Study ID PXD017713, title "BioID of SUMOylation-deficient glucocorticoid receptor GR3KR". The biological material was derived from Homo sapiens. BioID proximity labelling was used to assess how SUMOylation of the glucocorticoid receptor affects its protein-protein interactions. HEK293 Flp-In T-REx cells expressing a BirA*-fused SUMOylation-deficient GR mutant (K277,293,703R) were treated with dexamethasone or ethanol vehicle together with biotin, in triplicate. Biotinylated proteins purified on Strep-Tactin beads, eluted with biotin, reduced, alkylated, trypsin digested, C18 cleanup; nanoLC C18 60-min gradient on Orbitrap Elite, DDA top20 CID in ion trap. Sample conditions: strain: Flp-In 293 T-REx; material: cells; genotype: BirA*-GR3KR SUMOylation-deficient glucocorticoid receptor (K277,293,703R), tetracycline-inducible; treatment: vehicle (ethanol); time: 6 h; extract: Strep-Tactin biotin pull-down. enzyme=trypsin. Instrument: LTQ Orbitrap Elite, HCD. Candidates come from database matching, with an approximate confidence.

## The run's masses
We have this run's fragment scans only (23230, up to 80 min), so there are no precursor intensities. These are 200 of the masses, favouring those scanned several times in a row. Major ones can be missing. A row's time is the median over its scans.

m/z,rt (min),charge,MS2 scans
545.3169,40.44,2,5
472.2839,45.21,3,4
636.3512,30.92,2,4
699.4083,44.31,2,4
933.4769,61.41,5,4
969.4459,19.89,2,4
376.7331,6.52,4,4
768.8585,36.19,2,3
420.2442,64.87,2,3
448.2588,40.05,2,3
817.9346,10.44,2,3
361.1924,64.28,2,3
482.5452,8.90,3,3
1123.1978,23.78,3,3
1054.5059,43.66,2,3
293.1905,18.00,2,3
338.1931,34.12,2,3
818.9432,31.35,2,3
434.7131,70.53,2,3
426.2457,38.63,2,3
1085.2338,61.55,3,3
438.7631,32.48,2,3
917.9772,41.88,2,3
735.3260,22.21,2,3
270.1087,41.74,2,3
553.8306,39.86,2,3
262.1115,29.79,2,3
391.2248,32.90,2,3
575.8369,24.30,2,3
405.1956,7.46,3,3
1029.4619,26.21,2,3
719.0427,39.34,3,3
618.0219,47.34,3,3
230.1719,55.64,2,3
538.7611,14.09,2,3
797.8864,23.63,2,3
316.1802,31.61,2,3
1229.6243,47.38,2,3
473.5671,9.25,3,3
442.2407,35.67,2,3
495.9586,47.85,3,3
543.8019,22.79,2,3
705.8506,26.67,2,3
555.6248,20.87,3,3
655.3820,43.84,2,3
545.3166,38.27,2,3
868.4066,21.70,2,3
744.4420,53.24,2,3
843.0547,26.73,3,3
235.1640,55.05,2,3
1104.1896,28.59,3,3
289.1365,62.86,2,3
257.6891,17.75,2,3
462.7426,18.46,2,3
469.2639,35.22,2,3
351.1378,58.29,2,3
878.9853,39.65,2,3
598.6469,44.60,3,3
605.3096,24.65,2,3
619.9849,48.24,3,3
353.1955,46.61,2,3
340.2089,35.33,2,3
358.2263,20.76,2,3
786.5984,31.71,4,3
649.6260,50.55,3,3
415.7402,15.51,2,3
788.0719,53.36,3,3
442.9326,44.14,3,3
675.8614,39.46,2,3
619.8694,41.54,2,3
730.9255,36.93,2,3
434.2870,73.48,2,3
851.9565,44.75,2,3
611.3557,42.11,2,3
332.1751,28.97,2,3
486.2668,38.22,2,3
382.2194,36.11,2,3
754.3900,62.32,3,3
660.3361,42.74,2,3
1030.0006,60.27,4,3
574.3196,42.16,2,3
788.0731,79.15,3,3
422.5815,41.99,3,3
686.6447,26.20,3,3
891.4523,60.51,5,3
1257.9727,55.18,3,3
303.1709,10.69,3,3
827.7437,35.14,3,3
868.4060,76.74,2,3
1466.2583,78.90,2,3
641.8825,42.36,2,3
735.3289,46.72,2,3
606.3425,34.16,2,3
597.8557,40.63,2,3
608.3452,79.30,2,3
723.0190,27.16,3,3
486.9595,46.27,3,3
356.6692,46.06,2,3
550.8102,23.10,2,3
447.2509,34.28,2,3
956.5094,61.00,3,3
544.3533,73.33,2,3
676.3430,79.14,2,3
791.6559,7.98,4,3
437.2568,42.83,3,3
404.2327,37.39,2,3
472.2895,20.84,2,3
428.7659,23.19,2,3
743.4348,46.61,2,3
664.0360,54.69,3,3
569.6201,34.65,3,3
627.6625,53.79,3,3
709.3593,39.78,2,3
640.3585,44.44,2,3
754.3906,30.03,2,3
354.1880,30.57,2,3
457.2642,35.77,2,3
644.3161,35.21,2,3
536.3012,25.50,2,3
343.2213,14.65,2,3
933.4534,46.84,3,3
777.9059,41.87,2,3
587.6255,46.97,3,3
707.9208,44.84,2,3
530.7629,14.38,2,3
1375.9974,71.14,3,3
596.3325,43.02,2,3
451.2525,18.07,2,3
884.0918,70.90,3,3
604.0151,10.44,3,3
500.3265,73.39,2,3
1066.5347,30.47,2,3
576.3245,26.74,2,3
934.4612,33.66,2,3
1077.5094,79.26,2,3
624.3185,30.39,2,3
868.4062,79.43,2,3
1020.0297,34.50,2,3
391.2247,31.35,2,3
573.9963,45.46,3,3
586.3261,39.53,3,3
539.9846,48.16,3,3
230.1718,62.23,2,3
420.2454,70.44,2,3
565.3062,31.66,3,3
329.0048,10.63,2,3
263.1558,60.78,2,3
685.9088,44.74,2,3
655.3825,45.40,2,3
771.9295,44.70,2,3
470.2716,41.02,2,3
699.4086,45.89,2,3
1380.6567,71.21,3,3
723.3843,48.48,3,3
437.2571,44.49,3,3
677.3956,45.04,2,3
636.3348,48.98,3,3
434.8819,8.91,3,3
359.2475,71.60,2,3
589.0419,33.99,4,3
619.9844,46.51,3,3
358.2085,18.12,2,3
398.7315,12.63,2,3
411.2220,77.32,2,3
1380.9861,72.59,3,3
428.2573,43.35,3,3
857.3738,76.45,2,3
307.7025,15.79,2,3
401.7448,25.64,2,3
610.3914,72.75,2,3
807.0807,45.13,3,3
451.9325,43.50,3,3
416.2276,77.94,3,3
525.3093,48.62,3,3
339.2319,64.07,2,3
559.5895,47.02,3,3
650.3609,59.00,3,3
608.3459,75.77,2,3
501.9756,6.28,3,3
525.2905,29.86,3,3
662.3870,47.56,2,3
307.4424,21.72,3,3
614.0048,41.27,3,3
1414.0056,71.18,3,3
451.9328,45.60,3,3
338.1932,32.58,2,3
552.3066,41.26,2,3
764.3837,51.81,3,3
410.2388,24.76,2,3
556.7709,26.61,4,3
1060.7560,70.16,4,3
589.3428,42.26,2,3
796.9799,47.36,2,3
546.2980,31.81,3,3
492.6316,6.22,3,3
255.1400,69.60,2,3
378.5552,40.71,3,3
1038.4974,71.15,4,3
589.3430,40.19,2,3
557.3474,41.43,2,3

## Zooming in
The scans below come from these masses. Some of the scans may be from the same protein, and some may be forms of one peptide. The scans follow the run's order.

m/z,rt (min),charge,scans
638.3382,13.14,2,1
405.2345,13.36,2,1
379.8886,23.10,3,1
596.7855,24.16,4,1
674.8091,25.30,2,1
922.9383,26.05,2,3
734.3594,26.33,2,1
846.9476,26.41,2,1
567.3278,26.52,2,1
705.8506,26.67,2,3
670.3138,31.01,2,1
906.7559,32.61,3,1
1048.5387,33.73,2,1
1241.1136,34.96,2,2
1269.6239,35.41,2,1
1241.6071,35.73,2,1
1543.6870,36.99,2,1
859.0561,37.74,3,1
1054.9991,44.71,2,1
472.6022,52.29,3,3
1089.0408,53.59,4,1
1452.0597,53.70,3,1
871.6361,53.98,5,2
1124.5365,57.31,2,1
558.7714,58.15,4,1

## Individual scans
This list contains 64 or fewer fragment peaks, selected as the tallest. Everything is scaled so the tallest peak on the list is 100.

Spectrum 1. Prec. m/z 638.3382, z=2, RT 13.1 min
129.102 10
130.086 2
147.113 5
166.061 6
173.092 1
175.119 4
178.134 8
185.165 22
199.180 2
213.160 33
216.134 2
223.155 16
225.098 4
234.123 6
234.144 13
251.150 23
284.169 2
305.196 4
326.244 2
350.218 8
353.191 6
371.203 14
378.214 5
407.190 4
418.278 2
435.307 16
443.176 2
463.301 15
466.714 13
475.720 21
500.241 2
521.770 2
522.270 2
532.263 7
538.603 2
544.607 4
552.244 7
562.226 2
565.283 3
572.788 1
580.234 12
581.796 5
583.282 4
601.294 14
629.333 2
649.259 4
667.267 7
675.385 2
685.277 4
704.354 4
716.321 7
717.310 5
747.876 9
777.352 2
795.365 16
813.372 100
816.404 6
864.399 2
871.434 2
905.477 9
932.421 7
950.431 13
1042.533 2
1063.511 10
Hits:
- IVLHPDTEHSK: confident, 99%
Marked peaks: y1-H2O 129.102 | y1-NH3 130.086 | y1 147.113 | a2 185.165 | b2 213.160 | y2-H2O 216.134 | int LH-CO 223.155 | int HS 225.098 | y2 234.144 | int LH 251.150 | b3 326.244 | int VLH 350.218 | y3-H2O 353.191 | y3 371.203 | y7^2 407.190 | a4 435.307 | int PDTE 443.176 | b4 463.301 | y8-H2O^2 466.714 | y8^2 475.720 | y4 500.241 | b9^2 521.770 | b9^2 M+1 522.270 | y9^2 532.263 | b10^2 565.283 | y10-H2O^2 572.788 | int PDTEH 580.234 | y10^2 581.796 | y5-H2O 583.282 | y5 601.294 | precursor-H2O^2 629.333 | int PDTEHS 667.267 | b6 675.385 | y6 716.321 | y7-H2O 795.365 | y7 813.372 | b8 905.477 | y8-H2O 932.421 | y8 950.431 | b9 1042.533 | y9 1063.511

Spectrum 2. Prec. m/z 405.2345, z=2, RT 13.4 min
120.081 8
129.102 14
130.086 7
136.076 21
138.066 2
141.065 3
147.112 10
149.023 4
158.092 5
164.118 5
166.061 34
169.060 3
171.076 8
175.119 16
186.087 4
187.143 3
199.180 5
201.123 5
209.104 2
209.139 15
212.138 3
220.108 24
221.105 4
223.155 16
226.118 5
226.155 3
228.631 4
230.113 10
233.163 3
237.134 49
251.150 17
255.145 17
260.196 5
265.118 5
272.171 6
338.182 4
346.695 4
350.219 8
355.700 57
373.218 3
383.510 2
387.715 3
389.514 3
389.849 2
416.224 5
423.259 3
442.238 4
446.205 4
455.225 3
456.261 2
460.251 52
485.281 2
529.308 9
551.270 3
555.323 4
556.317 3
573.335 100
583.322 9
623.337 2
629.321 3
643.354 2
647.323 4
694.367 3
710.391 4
Hits:
- VHLSTPR: confident, 99%
Marked peaks: y1-NH3 158.092 | y1 175.119 | int LS 201.123 | a2 209.139 | int HL-CO 223.155 | b2 237.134 | int HL 251.150 | y2-NH3 255.145 | y2 272.171 | int HLS 338.182 | y6-H2O^2 346.695 | b3 350.219 | y6^2 355.700 | y3 373.218 | y4-H2O 442.238 | y4 460.251 | y5-H2O 555.323 | y5 573.335 | y6 710.391

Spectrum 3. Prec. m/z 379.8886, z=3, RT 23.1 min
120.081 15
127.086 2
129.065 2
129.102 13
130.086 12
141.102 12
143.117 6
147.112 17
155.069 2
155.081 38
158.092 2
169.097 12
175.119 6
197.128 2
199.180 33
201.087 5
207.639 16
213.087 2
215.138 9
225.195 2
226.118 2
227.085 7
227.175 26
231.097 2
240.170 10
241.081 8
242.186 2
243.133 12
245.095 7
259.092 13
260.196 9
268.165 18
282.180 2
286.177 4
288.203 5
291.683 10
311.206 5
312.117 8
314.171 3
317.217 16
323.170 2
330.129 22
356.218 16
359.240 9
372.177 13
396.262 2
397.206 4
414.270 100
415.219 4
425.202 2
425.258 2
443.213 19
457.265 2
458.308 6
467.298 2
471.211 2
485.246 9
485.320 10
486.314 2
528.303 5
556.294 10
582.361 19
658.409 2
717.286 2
Hits:
- IIEEAPAPGIK: confident, 99%
Marked peaks: int PG-CO 127.086 | y1-H2O 129.102 | y1-NH3 130.086 | int AP-CO 141.102 | y1 147.112 | int PG 155.081 | int AP 169.097 | a2 199.180 | int EA 201.087 | y4^2 207.639 | int IE-CO 215.138 | int APG 226.118 | b2 227.175 | int EE-CO 231.097 | int EE-H2O 241.081 | y2-H2O 242.186 | int IE 243.133 | int EE 259.092 | y2 260.196 | int PGI 268.165 | y6^2 291.683 | int EEA-H2O 312.117 | y3 317.217 | int PAPG 323.170 | int EEA 330.129 | b3 356.218 | int IEE 372.177 | y4-H2O 396.262 | y4 414.270 | int IEEA 443.213 | a5 528.303 | b5 556.294 | y6 582.361

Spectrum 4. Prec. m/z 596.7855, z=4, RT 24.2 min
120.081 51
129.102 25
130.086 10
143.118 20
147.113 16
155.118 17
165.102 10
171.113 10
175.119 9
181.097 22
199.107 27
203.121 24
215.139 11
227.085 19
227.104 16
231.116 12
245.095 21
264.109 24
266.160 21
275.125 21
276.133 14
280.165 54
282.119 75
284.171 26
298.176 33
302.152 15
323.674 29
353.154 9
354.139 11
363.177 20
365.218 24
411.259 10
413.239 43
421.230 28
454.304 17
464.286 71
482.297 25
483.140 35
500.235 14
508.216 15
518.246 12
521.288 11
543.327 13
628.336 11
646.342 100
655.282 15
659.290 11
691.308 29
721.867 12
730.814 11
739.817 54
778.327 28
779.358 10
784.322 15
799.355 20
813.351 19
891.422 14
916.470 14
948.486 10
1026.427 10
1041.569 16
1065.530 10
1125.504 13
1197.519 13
Hits:
- SGHPEFEAGNVHTDFIPQHHK: confident, 99%
Marked peaks: immonium F 120.081 | y1-H2O 129.102 | y1-NH3 130.086 | y1 147.113 | b3-H2O 264.109 | y2-H2O 266.160 | b3 282.119 | y2 284.171 | y5^2 323.674 | int HTD 354.139 | int PQH 363.177 | y3 421.230 | int PQHH 500.235 | b5 508.216 | y5 646.342 | b6 655.282 | b14-H2O^2 730.814 | b14^2 739.817 | b7 784.322 | b15^2 813.351 | b10 1026.427 | b11 1125.504

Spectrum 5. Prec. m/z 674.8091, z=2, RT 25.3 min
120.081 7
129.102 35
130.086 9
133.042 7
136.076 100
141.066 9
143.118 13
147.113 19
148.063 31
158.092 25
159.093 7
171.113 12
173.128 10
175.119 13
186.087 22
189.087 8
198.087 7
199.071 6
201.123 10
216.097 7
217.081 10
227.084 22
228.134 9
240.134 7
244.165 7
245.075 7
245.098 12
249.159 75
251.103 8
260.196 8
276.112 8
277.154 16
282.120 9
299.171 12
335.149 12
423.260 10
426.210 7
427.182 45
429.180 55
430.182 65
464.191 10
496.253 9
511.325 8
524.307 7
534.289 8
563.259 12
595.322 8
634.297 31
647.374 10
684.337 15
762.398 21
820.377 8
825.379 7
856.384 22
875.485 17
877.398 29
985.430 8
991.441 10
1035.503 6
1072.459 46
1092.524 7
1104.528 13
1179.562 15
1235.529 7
Hits:
- LYSEGDC[Carbamidomethyl]TYLK: confident, 99%
Marked peaks: y1-H2O 129.102 | y1-NH3 130.086 | immonium C(cam) 133.042 | immonium Y 136.076 | y1 147.113 | a2 249.159 | y2 260.196 | b2 277.154 | y3 423.260 | y4 524.307 | y5 684.337 | y7 856.384 | y8 985.430 | y9 1072.459 | y10 1235.529

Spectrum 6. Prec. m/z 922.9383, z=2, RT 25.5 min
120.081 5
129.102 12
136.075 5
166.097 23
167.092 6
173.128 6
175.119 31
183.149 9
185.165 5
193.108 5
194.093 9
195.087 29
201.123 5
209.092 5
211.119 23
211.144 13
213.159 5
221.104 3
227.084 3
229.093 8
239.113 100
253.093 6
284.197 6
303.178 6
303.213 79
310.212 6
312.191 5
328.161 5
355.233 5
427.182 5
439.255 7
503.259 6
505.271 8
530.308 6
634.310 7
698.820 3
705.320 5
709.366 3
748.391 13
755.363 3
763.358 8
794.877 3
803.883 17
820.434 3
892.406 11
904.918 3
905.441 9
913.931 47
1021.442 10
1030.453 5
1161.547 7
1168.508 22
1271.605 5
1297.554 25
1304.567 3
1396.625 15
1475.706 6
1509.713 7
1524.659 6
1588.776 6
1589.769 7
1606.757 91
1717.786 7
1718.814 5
Hits:
- HTPLVEFEEEESDKR: confident, 99%
Marked peaks: immonium F 120.081 | y1 175.119 | int PL-CO 183.149 | int LV-CO 185.165 | a2 211.119 | int PL 211.144 | int LV 213.159 | b2-H2O 221.104 | b2 239.113 | y2 303.213 | int PLV 310.212 | int TPL 312.191 | int PLVE 439.255 | y4 505.271 | b5-H2O 530.308 | y5 634.310 | y11^2 698.820 | b12-H2O^2 705.320 | y12^2 755.363 | y6 763.358 | y13-H2O^2 794.877 | y13^2 803.883 | y7 892.406 | precursor-H2O^2 913.931 | y8 1021.442 | y9 1168.508 | y10 1297.554 | y11 1396.625 | y12 1509.713 | b13-H2O 1524.659 | y13 1606.757

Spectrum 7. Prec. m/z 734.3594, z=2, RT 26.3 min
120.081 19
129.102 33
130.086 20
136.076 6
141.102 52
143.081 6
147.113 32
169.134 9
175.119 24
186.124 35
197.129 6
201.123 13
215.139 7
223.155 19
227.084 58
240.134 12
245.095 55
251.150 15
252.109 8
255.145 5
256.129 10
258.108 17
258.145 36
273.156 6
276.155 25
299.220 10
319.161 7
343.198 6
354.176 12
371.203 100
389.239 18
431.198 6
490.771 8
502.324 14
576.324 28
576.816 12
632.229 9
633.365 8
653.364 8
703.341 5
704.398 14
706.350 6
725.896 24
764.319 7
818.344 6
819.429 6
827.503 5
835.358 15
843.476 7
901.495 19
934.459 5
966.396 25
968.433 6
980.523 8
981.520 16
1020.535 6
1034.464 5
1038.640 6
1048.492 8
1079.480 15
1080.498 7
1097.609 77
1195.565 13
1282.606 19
Hits:
- [Carbamidomethyl]-KSFNDDAMLIEK: probable, 90%
Marked peaks: immonium F 120.081 | y1-H2O 129.102 | y1-NH3 130.086 | y1 147.113 | b1 186.124 | b2-H2O 255.145 | b2-NH3 256.129 | y2-H2O 258.145 | b2 273.156 | y2 276.155 | y3 389.239 | int DAML 431.198 | y4 502.324 | y5 633.365 | y6 704.398 | b6 764.319 | y7 819.429 | b7 835.358 | y8 934.459 | b8 966.396 | y9 1048.492 | b9 1079.480 | y10 1195.565 | y11 1282.606

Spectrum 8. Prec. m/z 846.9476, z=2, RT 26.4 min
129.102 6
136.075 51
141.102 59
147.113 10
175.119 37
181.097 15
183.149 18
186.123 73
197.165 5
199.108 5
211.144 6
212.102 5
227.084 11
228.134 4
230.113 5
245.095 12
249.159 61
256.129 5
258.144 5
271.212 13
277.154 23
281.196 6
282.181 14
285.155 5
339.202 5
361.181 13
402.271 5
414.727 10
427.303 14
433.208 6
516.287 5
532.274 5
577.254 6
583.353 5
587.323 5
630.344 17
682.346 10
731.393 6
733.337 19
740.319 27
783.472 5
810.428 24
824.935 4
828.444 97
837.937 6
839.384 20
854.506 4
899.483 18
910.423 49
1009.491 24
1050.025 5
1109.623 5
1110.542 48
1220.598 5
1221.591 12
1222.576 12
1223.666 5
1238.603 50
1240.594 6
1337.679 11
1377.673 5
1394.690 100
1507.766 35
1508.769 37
Hits:
- [Carbamidomethyl]-KLGVQTVAVYSEADR: probable, 85%
Marked peaks: immonium Y 136.075 | y1 175.119 | b1 186.123 | int QT-H2O 212.102 | int VQ 228.134 | int QT 230.113 | a2 271.212 | b2-H2O 281.196 | b2-NH3 282.181 | int GVQ 285.155 | b3-NH3 339.202 | y3 361.181 | y5 577.254 | b5 583.353 | y6 740.319 | b7 783.472 | precursor-H2O^2 837.937 | y7 839.384 | b8 854.506 | y8 910.423 | y9 1009.491 | y10 1110.542 | y11-H2O 1220.598 | y11 1238.603 | y12 1337.679 | y13-NH3 1377.673 | y13 1394.690 | y14 1507.766 | y14 M+1 1508.769

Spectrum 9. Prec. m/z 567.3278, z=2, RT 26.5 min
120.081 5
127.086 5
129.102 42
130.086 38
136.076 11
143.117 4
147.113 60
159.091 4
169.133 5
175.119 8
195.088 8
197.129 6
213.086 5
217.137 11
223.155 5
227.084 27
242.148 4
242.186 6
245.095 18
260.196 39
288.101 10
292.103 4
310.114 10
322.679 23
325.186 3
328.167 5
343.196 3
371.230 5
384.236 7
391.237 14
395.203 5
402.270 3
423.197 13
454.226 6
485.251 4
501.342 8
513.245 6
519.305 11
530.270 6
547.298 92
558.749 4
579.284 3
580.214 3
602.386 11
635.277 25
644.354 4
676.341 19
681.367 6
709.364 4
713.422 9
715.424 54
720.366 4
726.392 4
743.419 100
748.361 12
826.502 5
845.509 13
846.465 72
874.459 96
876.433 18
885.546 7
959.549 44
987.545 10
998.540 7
Hits:
- [Carbamidomethyl]-RIGYPVMIK: possible, 60%
Marked peaks: y1-H2O 129.102 | y1-NH3 130.086 | immonium Y 136.076 | y1 147.113 | int PV-CO 169.133 | int PV 197.129 | y2-H2O 242.186 | y2 260.196 | b5^2 322.679 | int PVM 328.167 | b3 384.236 | y3 391.237 | a4 519.305 | b4-NH3 530.270 | b4 547.298 | b5 644.354 | a6 715.424 | b6-NH3 726.392 | b6 743.419 | a7 846.465 | b7 874.459 | a8 959.549 | b8 987.545

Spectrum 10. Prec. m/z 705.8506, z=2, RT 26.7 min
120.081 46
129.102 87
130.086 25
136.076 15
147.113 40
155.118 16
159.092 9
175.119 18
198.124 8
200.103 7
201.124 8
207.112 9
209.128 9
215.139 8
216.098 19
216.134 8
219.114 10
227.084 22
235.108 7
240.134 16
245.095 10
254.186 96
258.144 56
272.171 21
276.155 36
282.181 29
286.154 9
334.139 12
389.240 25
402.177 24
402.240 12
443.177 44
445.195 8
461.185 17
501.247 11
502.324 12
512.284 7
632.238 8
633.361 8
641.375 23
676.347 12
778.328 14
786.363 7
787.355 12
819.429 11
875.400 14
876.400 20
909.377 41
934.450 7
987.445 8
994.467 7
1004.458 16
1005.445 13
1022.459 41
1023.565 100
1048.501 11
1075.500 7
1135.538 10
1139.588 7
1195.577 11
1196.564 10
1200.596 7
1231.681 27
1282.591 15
Against scan 7, the neutral mass is about 57.02 Da lighter. Recurring here: scan 7's y3, y4, y5, y7, y8, y9, y10 and y11. Shifted by that mass: that scan's b2 to 216.134, b7 to 778.328, b8 to 909.377, b9 to 1022.459.
Hits:
- KSFNDDAMLIEK: confident, 99%
Marked peaks: immonium F 120.081 | y1-H2O 129.102 | y1-NH3 130.086 | y1 147.113 | b2-H2O 198.124 | b2 216.134 | y2-H2O 258.144 | y2 276.155 | y3 389.240 | y4 502.324 | y5 633.361 | b7 778.328 | y7 819.429 | b8 909.377 | y8 934.450 | a9 994.467 | b9-H2O 1004.458 | b9-NH3 1005.445 | b9 1022.459 | y9 1048.501 | b10 1135.538 | y10 1195.577 | y11 1282.591

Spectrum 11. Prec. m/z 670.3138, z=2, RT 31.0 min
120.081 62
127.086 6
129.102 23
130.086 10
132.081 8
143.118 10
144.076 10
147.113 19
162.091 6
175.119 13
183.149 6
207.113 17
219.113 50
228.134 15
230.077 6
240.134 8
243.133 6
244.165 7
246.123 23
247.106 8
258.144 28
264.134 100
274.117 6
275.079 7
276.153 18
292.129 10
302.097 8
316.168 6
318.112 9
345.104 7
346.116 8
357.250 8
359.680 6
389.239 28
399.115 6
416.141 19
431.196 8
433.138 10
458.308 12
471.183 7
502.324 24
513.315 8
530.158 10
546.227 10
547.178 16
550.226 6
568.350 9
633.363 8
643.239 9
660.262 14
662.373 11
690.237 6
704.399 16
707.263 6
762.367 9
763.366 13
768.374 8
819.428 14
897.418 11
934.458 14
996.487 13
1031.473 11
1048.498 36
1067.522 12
Relative to scan 10, this peptide measures about 71.07 Da lighter. Recurring here: that scan's y1, y2, y3, y4, y5, y7, y8 and y9. Shifted by that mass: that scan's b7 to 707.263 (b6 here).
Hits:
- [Carbamidomethyl]-SFNDDAMLIEK: possible, 60%
Marked peaks: immonium F 120.081 | y1-H2O 129.102 | y1-NH3 130.086 | y1 147.113 | int ND 230.077 | int IE 243.133 | y2-H2O 258.144 | a2 264.134 | b2-H2O 274.117 | y2 276.153 | b2 292.129 | int DDA 302.097 | int AML 316.168 | int DAM 318.112 | int NDD 345.104 | y3 389.239 | int NDDA 416.141 | int DAML 431.196 | int DDAM 433.138 | y4 502.324 | y5 633.363 | b6-NH3 690.237 | y6 704.399 | b6 707.263 | y7 819.428 | y8 934.458 | y9-NH3 1031.473 | y9 1048.498

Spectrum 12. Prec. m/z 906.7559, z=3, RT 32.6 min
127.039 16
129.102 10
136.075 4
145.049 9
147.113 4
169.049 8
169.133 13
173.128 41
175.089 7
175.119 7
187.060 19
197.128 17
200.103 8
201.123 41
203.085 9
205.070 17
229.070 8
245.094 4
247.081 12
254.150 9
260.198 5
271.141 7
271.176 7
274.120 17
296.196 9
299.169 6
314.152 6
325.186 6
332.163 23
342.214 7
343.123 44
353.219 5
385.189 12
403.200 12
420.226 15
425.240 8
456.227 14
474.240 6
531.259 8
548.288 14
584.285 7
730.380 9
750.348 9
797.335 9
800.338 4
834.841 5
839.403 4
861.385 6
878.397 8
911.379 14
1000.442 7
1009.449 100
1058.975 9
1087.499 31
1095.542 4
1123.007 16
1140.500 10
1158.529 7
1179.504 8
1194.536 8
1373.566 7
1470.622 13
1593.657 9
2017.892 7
Hits:
- SIMAAAGVPVVEGYH[Carbamidomethyl]GEDQSDQC[Carbamidomethyl]LK: likely, 70%
Marked peaks: y1-H2O 129.102 | immonium Y 136.075 | y1 147.113 | int VP-CO 169.133 | a2 173.128 | int MA-CO 175.089 | int VP 197.128 | int AAG 200.103 | b2 201.123 | int MA 203.085 | int GVP 254.150 | y2 260.198 | int AAAG 271.141 | int C[Carbamidomethyl]L 274.120 | int VPV 296.196 | int AAGV 299.169 | b3-H2O 314.152 | int AGVP 325.186 | b3 332.163 | int GVPV 353.219 | b4-H2O 385.189 | b4 403.200 | y3 420.226 | int PVVE 425.240 | b5-H2O 456.227 | b5 474.240 | y4-NH3 531.259 | y4 548.288 | b7-H2O 584.285 | y6 750.348 | y13^2 797.335 | y7-NH3 861.385 | y7 878.397 | y15^2 911.379 | y17-H2O^2 1000.442 | y17^2 1009.449 | y18^2 1058.975 | y19^2 1087.499 | y20^2 1123.007 | y21^2 1158.529 | y10 1179.504 | y11 1373.566 | y13 1593.657 | y17 2017.892

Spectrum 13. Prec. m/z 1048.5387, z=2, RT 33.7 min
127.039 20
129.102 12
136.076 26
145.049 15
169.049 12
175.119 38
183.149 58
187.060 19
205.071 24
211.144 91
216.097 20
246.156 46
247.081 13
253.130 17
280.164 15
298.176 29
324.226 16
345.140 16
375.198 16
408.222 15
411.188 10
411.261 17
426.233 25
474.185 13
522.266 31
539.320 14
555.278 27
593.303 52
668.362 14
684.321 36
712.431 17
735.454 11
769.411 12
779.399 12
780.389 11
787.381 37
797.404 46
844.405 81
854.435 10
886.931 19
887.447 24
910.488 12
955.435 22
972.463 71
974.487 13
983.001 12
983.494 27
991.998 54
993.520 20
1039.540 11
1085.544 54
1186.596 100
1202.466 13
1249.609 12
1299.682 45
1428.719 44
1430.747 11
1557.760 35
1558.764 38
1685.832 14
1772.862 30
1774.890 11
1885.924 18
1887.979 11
Hits:
- IPLSQEEITLQGH[Carbamidomethyl]AFEAR: probable, 90%
Marked peaks: y1 175.119 | a2 183.149 | b2 211.144 | int SQ 216.097 | y2 246.156 | int PLS-H2O 280.164 | int PLS 298.176 | b3 324.226 | int SQE 345.140 | y3 375.198 | b4 411.261 | int PLSQ 426.233 | int SQEE 474.185 | y4 522.266 | b5 539.320 | int PLSQE 555.278 | y5 593.303 | b6 668.362 | int PLSQEE 684.321 | a7 769.411 | y6 787.381 | b7 797.404 | y7 844.405 | y15^2 886.931 | b8 910.488 | y8-NH3 955.435 | y8 972.463 | y17-H2O^2 983.001 | y17-NH3^2 983.494 | y17^2 991.998 | b9-H2O 993.520 | precursor-H2O^2 1039.540 | y9 1085.544 | y10 1186.596 | y11 1299.682 | y12 1428.719 | y13 1557.760 | y13 M+1 1558.764 | y14 1685.832 | y15 1772.862 | y16 1885.924

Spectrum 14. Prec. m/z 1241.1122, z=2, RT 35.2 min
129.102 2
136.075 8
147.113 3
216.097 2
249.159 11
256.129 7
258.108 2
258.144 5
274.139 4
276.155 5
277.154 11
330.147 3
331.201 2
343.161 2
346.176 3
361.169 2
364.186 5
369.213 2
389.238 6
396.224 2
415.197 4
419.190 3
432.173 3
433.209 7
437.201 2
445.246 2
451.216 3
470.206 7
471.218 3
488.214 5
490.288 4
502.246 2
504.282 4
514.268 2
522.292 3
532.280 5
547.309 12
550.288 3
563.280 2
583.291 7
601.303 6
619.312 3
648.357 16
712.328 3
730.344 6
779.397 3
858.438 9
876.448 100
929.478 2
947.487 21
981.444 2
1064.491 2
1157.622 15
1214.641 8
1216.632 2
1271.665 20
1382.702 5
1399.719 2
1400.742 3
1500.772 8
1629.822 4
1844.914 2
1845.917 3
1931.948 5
Hits:
- YLSSVSSQETQGGPLAPMTGTIEK: confident, 99%
Marked peaks: y1-H2O 129.102 | immonium Y 136.075 | y1 147.113 | int SQ 216.097 | a2 249.159 | int SSV-H2O 256.129 | int QE 258.108 | y2-H2O 258.144 | int SSV 274.139 | y2 276.155 | b2 277.154 | int PMT 330.147 | b3-H2O 346.176 | int SSVS 361.169 | b3 364.186 | y3 389.238 | int SSQE 432.173 | b4-H2O 433.209 | b4 451.216 | int PMTGT 488.214 | y4 490.288 | a5 522.292 | b5-H2O 532.280 | y5 547.309 | b5 550.288 | int PMTGTI 601.303 | b6-H2O 619.312 | y6 648.357 | y7 779.397 | y8-H2O 858.438 | y8 876.448 | y9-H2O 929.478 | y9 947.487 | b9 981.444 | b10-H2O 1064.491 | y11 1157.622 | y12 1214.641 | y13 1271.665 | y14-NH3 1382.702 | y14 1399.719 | y15 1500.772 | y16 1629.822 | y18 1844.914 | y18 M+1 1845.917 | y19 1931.948

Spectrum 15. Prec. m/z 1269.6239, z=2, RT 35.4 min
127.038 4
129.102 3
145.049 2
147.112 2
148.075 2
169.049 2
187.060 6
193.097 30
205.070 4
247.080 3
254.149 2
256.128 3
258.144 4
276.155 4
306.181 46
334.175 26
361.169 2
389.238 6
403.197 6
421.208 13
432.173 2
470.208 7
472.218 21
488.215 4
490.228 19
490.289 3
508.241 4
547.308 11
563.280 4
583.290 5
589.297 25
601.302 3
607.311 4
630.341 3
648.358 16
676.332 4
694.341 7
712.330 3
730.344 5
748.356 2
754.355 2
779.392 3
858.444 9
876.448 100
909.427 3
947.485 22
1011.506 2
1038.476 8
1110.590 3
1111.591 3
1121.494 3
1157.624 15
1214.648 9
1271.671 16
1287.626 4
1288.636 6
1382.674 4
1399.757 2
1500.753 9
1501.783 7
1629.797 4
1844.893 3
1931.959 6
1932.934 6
Against scan 14, the neutral mass is about 57.02 Da heavier. The peaks in common include that scan's y9, y11, y12, y13, y15, y16, y18 and y19. Moved by the same mass: scan 14's b2 to 334.175, b3 to 421.208, b4 to 508.241, b5 to 607.311, b9 to 1038.476.
Hits:
- [Carbamidomethyl]-YLSSVSSQETQGGPLAPMTGTIEK: likely, 75%
Marked peaks: y1-H2O 129.102 | y1 147.112 | a1 193.097 | y2-H2O 258.144 | y2 276.155 | a2 306.181 | b2 334.175 | int SSVS 361.169 | y3 389.238 | b3-H2O 403.197 | b3 421.208 | int SSQE 432.173 | int PMTGT 488.215 | b4-H2O 490.228 | y4 490.289 | b4 508.241 | y5 547.308 | b5-H2O 589.297 | int PMTGTI 601.302 | b5 607.311 | y6-H2O 630.341 | y6 648.358 | b6-H2O 676.332 | b6 694.341 | y7 779.392 | y8-H2O 858.444 | y8 876.448 | b8 909.427 | y9 947.485 | b9 1038.476 | b10-H2O 1121.494 | y11 1157.624 | y12 1214.648 | y13 1271.671 | y15 1500.753 | y16 1629.797 | y18 1844.893 | y19 1931.959

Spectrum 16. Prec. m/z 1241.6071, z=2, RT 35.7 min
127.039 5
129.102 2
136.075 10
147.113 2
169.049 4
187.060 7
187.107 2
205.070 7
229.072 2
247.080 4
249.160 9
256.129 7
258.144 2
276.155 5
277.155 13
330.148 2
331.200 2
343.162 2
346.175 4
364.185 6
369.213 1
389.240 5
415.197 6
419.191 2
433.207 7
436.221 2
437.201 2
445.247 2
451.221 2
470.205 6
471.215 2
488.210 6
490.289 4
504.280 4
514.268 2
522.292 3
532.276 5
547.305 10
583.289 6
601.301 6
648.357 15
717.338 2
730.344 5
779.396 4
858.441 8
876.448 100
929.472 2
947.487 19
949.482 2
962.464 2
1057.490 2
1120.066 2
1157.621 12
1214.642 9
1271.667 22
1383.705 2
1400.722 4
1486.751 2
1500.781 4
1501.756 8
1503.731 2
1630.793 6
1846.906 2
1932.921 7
Against scan 14, this peptide measures about 0.99 Da heavier. The peaks in common include scan 14's y5, y6, y7, y8, y9, y11, y12 and y13. Shifted by that mass: scan 14's y14 to 1400.722, y15 to 1501.756, y16 to 1630.793, y19 to 1932.921.
Hits:
- YLSSVSSQETQ[Deamidated]GGPLAPMTGTIEK: confident, 99%
Marked peaks: y1-H2O 129.102 | immonium Y 136.075 | y1 147.113 | int SV 187.107 | a2 249.160 | y2-H2O 258.144 | y2 276.155 | b2 277.155 | int PMT 330.148 | b3-H2O 346.175 | b3 364.185 | y3 389.240 | b4-H2O 433.207 | b4 451.221 | y4 490.289 | b5-H2O 532.276 | y5 547.305 | int PMTGTI 601.301 | y6 648.357 | y7 779.396 | y8-H2O 858.441 | y8 876.448 | y9-H2O 929.472 | y9 947.487 | y11 1157.621 | y12 1214.642 | y13 1271.667 | y14 1400.722 | y15 1501.756 | y16 1630.793 | y19 1932.921

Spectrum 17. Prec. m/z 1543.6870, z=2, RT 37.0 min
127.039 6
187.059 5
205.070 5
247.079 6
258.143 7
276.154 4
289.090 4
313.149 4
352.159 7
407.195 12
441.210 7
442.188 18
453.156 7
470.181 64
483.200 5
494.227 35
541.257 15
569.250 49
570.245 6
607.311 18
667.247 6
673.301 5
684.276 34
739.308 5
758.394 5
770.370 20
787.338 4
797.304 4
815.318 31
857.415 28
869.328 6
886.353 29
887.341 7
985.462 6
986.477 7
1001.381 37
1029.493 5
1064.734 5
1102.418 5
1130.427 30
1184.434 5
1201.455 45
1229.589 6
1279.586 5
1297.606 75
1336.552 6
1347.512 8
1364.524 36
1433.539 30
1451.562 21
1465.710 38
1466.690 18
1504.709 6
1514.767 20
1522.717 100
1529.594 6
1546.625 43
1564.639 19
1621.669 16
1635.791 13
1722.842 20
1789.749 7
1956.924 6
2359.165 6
Hits:
- NSMHVDMADEAYSIGPAPSQQSYLSMEK: confident, 99%
Marked peaks: y2-H2O 258.143 | y2 276.154 | int PSQ 313.149 | int HVD 352.159 | y3 407.195 | int PSQQ 441.210 | a4 442.188 | b4-NH3 453.156 | b4 470.181 | int MHVD 483.200 | y4 494.227 | a5 541.257 | b5 569.250 | y5 607.311 | b6-NH3 667.247 | b6 684.276 | y6 770.370 | b7-H2O 797.304 | b7 815.318 | y7 857.415 | b8-NH3 869.328 | b8 886.353 | y8 985.462 | b9 1001.381 | b10 1130.427 | b11-NH3 1184.434 | b11 1201.455 | y11-H2O 1279.586 | y11 1297.606 | b12 1364.524 | b13-H2O 1433.539 | b13 1451.562 | y13 1465.710 | y14-H2O 1504.709 | y14 1522.717 | b14-H2O 1546.625 | b14 1564.639 | b15 1621.669 | y15 1635.791 | y16 1722.842 | b17 1789.749 | y18 1956.924

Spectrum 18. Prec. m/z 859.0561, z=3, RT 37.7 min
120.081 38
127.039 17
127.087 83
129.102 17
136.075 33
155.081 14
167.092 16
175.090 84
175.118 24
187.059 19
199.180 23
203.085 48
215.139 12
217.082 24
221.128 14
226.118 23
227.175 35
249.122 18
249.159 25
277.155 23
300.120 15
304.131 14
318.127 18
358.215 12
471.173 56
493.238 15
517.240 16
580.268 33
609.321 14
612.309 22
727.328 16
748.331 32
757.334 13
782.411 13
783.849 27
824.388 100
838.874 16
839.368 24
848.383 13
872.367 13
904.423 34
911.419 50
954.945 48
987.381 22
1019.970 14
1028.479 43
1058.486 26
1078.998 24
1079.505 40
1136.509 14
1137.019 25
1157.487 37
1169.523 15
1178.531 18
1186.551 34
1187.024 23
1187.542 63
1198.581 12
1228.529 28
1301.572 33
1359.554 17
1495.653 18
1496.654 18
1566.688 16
Hits:
- AMTDTFTLQAH[Carbamidomethyl]DQFSPFSSSSGR: probable, 90%
Marked peaks: immonium F 120.081 | a2 175.090 | y1 175.118 | b2 203.085 | int TL 215.139 | int TD 217.082 | int TF-CO 221.128 | int TF 249.122 | int TDT-H2O 300.120 | b3 304.131 | int TDT 318.127 | y5 493.238 | y6 580.268 | y7 727.328 | y13^2 748.331 | y14^2 783.849 | y8 824.388 | y15-H2O^2 838.874 | y15-NH3^2 839.368 | y16^2 904.423 | y9 911.419 | y17^2 954.945 | y18-NH3^2 1019.970 | y18^2 1028.479 | y10 1058.486 | y19^2 1078.998 | y19^2 M+1 1079.505 | y20^2 1136.509 | y20^2 M+1 1137.019 | y11-NH3 1169.523 | y21-NH3^2 1178.531 | y11 1186.551 | y21^2 1187.024 | y12 1301.572 | y13 1495.653 | y13 M+1 1496.654 | y14 1566.688

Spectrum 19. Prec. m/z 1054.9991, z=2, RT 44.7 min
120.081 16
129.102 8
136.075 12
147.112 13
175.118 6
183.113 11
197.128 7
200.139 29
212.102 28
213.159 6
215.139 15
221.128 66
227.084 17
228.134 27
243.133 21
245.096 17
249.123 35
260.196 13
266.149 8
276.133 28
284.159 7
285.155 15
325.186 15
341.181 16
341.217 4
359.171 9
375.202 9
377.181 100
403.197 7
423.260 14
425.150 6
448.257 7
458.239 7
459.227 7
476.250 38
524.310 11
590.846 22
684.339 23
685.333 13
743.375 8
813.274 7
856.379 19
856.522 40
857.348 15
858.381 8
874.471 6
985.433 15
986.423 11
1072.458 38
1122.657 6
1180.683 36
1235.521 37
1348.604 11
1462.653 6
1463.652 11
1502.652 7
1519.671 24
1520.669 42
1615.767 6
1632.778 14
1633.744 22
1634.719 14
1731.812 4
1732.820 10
Compared with scan 5, the neutral mass is about 760.38 Da heavier. The peaks in common include that scan's y2, y3, y4, y5, y7, y8, y9 and y10.
Hits:
- TFQVLGN[Deamidated]LYSEGDC[Carbamidomethyl]TYLK: probable, 90%
Marked peaks: immonium F 120.081 | y1-H2O 129.102 | immonium Y 136.075 | y1 147.112 | int QV-CO 200.139 | int VL 213.159 | a2 221.128 | int QV 228.134 | b2 249.123 | y2 260.196 | int FQ 276.133 | int QVL 341.217 | b3-H2O 359.171 | int FQV 375.202 | b3 377.181 | y3 423.260 | int C[Carbamidomethyl]TY 425.150 | a4 448.257 | b4-H2O 458.239 | b4-NH3 459.227 | b4 476.250 | y4 524.310 | y5 684.339 | b7-H2O 743.375 | y7 856.379 | y15-NH3^2 858.381 | b8 874.471 | y8 985.433 | y9 1072.458 | y10 1235.521 | y11 1348.604 | y12 1463.652 | y13-H2O 1502.652 | y13 1520.669 | y14 1633.744 | y15 1732.820

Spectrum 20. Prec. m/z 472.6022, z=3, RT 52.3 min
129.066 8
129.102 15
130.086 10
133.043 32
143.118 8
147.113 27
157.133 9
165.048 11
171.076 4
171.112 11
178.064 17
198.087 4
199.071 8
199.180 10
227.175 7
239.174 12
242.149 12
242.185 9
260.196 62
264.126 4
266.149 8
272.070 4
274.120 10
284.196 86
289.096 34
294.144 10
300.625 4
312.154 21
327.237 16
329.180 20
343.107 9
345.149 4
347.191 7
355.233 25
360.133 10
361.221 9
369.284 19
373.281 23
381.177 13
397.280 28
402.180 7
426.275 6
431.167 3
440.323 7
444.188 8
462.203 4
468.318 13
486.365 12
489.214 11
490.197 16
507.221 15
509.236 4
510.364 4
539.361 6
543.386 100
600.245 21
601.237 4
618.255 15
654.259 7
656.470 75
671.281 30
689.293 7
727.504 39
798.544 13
Hits:
- ESLC[Carbamidomethyl]QAALGLILK: confident, 99%
Marked peaks: y1-H2O 129.102 | y1-NH3 130.086 | immonium C(cam) 133.043 | int LG-CO 143.118 | y1 147.113 | int LG 171.112 | b2-H2O 199.071 | int LI-CO 199.180 | int LI 227.175 | int ALG 242.149 | y2-H2O 242.185 | y2 260.196 | int LC[Carbamidomethyl] 274.120 | int LGL 284.196 | int C[Carbamidomethyl]Q 289.096 | b3-H2O 312.154 | int ALGL 355.233 | int C[Carbamidomethyl]QA 360.133 | y3 373.281 | int LGLI 397.280 | int LC[Carbamidomethyl]Q 402.180 | int C[Carbamidomethyl]QAA 431.167 | a4 462.203 | y4 486.365 | int SLC[Carbamidomethyl]Q 489.214 | b4 490.197 | y5 543.386 | b5-H2O 600.245 | b5 618.255 | y6 656.470 | b6-H2O 671.281 | b6 689.293 | y7 727.504 | y8 798.544

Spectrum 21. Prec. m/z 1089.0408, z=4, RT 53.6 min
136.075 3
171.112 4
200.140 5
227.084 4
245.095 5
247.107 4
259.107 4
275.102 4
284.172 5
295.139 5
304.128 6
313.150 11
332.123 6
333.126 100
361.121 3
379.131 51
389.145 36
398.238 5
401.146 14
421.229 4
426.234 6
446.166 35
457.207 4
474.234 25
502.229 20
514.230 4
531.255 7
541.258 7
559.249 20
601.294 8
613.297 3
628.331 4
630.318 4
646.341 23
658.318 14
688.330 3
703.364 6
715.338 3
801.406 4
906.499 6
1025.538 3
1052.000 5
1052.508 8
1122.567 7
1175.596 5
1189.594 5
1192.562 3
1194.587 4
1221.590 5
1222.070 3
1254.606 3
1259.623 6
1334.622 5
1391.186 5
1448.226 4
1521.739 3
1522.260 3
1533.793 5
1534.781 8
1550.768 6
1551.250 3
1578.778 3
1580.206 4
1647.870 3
Hits:
- QYNIVGLHTNIDFLLN[Deamidated]LSGHPEFEAGNVHTDFIPQHHK: unlikely, 25%
- QYNIVGLHTN[Deamidated]IDFLLNLSGHPEFEAGNVHTDFIPQHHK: unlikely, 10%
- Q[Deamidated]YNIVGLHTNIDFLLNLSGHPEFEAGNVHTDFIPQHHK: unlikely, 5%
- QYNIVGLHTNIDFLLNLSGHPEFEAGN[Deamidated]VHTDFIPQHHK: unlikely, 5%
These differ only in where the modification sits.
Marked peaks (first sequence): immonium Y 136.075 | b2-NH3 275.102 | y2 284.172 | b3-NH3 389.145 | y3 421.229 | b4-NH3 502.229 | b5-NH3 601.294 | y10^2 630.318 | y5 646.341 | b6-NH3 658.318 | y7 906.499 | y18^2 1052.000 | y18^2 M+1 1052.508 | y9 1122.567 | y21^2 1192.562 | y10 1259.623 | y27^2 1550.768

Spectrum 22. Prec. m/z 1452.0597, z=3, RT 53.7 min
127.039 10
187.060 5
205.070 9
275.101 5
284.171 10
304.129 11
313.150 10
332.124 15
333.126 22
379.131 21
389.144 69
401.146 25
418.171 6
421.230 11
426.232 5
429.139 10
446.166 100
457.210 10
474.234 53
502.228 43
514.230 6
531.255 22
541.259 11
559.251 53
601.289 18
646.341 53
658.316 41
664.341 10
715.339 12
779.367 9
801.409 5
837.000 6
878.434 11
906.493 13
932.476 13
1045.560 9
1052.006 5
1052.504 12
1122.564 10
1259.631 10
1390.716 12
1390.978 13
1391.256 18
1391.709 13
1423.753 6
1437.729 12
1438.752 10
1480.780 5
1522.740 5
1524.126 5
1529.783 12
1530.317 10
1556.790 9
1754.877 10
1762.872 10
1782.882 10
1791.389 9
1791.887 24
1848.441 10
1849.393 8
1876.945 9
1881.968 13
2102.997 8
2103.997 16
Hits:
- QYNIVGLHTNIDFLLNLSGHPEFEAGNVHTDFIPQHHK with an M+2 precursor: probable, 85%
Marked peaks: b2-NH3 275.101 | y2 284.171 | b3-NH3 389.144 | y3 421.230 | b4-NH3 502.228 | b5-NH3 601.289 | y5 646.341 | b6-NH3 658.316 | y7 906.493 | y18^2 1052.006 | y18^2 M+1 1052.504 | y9 1122.564 | y10 1259.631 | y13 1529.783 | y31^2 1782.882 | y18 2102.997 | y18 M+1 2103.997

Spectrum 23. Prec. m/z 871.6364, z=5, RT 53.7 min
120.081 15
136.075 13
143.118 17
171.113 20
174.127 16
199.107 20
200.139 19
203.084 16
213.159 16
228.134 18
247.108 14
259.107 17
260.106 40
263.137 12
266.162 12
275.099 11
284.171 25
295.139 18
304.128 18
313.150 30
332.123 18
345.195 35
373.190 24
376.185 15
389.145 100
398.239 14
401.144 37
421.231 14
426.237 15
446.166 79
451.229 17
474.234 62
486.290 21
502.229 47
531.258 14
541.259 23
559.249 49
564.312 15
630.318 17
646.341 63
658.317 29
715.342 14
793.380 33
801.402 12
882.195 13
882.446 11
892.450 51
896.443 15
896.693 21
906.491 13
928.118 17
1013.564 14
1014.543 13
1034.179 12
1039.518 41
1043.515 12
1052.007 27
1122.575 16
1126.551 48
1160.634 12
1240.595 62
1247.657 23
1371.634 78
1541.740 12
Hits:
- QYNIVGLHTNIDFLLN[Deamidated]LSGHPEFEAGNVHTDFIPQHHK with an M+1 precursor: unlikely, 20%
- QYNIVGLHTN[Deamidated]IDFLLNLSGHPEFEAGNVHTDFIPQHHK with an M+1 precursor: unlikely, 15%
- QYNIVGLHTNIDFLLNLSGHPEFEAGNVHTDFIPQHHK with an M+2 precursor: unlikely, 10%
- QYNIVGLHTNIDFLLNLSGHPEFEAGN[Deamidated]VHTDFIPQHHK with an M+1 precursor: unlikely, 5%
Deamidation and a 13C precursor both add about 1 Da.
Marked peaks (first sequence): immonium F 120.081 | immonium Y 136.075 | y2-H2O 266.162 | b2-NH3 275.099 | y2 284.171 | int IDF 376.185 | b3-NH3 389.145 | y3 421.231 | b4-NH3 502.229 | y10^2 630.318 | y5 646.341 | b6-NH3 658.317 | y7 906.491 | y27^3 1034.179 | y18^2 1052.007 | y9 1122.575 | y22-NH3^2 1240.595 | y27-H2O^2 1541.740

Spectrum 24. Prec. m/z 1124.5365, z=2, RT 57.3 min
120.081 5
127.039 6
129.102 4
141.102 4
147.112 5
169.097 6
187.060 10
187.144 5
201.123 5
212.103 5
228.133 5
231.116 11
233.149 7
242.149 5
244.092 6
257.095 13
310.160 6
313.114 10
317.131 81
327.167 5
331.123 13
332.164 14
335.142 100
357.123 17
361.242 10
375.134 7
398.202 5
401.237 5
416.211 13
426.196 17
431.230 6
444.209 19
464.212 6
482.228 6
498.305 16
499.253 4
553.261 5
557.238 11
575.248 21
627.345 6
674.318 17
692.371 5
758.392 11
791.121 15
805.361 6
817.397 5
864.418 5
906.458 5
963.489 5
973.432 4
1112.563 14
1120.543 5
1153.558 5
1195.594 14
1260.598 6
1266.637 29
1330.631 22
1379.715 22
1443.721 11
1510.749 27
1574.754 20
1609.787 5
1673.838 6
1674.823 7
Hits:
- AGDSLMVMIAM[Oxidation]K[Biotin]MEHTIK: probable, 90%
Marked peaks: y1-H2O 129.102 | y1 147.112 | b3 244.092 | b4-H2O 313.114 | b4 331.123 | int SLM 332.164 | y3 361.242 | a5 416.211 | b5-H2O 426.196 | int SLMV 431.230 | b5 444.209 | y4 498.305 | b6-H2O 557.238 | b6 575.248 | y5 627.345 | b7 674.318 | y6 758.392 | b8 805.361 | y7 1112.563 | y8-CH4SO 1195.594 | y9-CH4SO 1266.637 | y9 1330.631 | y10-CH4SO 1379.715 | y10 1443.721 | y11-CH4SO 1510.749 | y11 1574.754 | y12 1673.838

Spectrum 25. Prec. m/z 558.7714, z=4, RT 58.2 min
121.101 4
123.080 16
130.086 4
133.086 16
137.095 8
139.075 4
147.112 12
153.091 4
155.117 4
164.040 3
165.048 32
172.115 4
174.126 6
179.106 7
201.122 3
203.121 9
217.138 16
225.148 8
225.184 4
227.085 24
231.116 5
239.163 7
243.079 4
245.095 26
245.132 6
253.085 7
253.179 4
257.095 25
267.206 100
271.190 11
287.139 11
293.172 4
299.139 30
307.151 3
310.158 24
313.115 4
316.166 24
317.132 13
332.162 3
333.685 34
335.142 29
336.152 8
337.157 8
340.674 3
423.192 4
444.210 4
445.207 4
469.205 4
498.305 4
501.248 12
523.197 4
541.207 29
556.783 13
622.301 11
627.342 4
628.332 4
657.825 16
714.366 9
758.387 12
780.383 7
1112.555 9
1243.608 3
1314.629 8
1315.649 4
Hits:
- AGDSLMVMIAMK[Biotin]MEHTIK: possible, 40%
Marked peaks: y1-NH3 130.086 | y1 147.112 | b4-H2O 313.115 | b5 444.210 | y4 498.305 | y7^2 556.783 | y8^2 622.301 | y5 627.342 | y9^2 657.825 | y10^2 714.366 | y6 758.387 | y7 1112.555 | y8 1243.608 | y9 1314.629

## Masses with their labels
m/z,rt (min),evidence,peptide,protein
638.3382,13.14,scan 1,IVLHPDTEHSK,RBM28
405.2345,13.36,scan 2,VHLSTPR,MCCC1
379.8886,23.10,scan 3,IIEEAPAPGIK,MCCC1
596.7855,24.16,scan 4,SGHPEFEAGNVHTDFIPQHHK,MCCC1
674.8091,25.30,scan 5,LYSEGDC[Carbamidomethyl]TYLK,MCCC1
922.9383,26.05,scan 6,HTPLVEFEEEESDKR,MCCC1
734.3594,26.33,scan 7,[Carbamidomethyl]-KSFNDDAMLIEK,MCCC1
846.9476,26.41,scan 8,[Carbamidomethyl]-KLGVQTVAVYSEADR,MCCC1
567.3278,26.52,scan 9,[Carbamidomethyl]-RIGYPVMIK (uncertain),"MCCC1, if the peptide is right"
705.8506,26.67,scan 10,KSFNDDAMLIEK,MCCC1
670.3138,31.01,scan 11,[Carbamidomethyl]-SFNDDAMLIEK (uncertain),"MCCC1, if the peptide is right"
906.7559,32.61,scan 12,SIMAAAGVPVVEGYH[Carbamidomethyl]GEDQSDQC[Carbamidomethyl]LK (uncertain),"MCCC1, if the peptide is right"
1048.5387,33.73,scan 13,IPLSQEEITLQGH[Carbamidomethyl]AFEAR,MCCC1
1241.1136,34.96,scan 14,YLSSVSSQETQGGPLAPMTGTIEK,MCCC1
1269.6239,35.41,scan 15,[Carbamidomethyl]-YLSSVSSQETQGGPLAPMTGTIEK (uncertain),"MCCC1, if the peptide is right"
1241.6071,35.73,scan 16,YLSSVSSQETQ[Deamidated]GGPLAPMTGTIEK,MCCC1
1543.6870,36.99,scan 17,NSMHVDMADEAYSIGPAPSQQSYLSMEK,MCCC1
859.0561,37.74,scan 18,AMTDTFTLQAH[Carbamidomethyl]DQFSPFSSSSGR,MCCC1
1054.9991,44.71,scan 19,TFQVLGN[Deamidated]LYSEGDC[Carbamidomethyl]TYLK,MCCC1
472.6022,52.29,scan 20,ESLC[Carbamidomethyl]QAALGLILK,MCCC1
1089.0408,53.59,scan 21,QYNIVGLHTNIDFLLN[Deamidated]LSGHPEFEAGNVHTDFIPQHHK (only a guess),"MCCC1, if the peptide is right"
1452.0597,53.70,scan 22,QYNIVGLHTNIDFLLNLSGHPEFEAGNVHTDFIPQHHK with an M+2 precursor,MCCC1
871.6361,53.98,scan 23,QYNIVGLHTNIDFLLN[Deamidated]LSGHPEFEAGNVHTDFIPQHHK with an M+1 precursor (only a guess),"MCCC1, if the peptide is right"
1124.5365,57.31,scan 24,AGDSLMVMIAM[Oxidation]K[Biotin]MEHTIK,MCCC1
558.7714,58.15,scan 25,AGDSLMVMIAMK[Biotin]MEHTIK (only a guess),"MCCC1, if the peptide is right"

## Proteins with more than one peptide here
- Scans 2, 3, 4, 5, 6, 7, 8, 10, 13, 14, 16, 17, 18, 19, 20, 22 and 24: 15 peptides of Methylcrotonoyl-CoA carboxylase subunit alpha, mitochondrial (MCCC1, Q96RQ3). These scans cover residues 70-112, 237-248, 285-295, 368-385, 403-409, 457-494, 506-518, 521-543, 582-599, 636-659, 670-687 and 708-722 of its 725 residues. Scans 9, 11, 12, 15, 21, 23 and 25 may belong here too.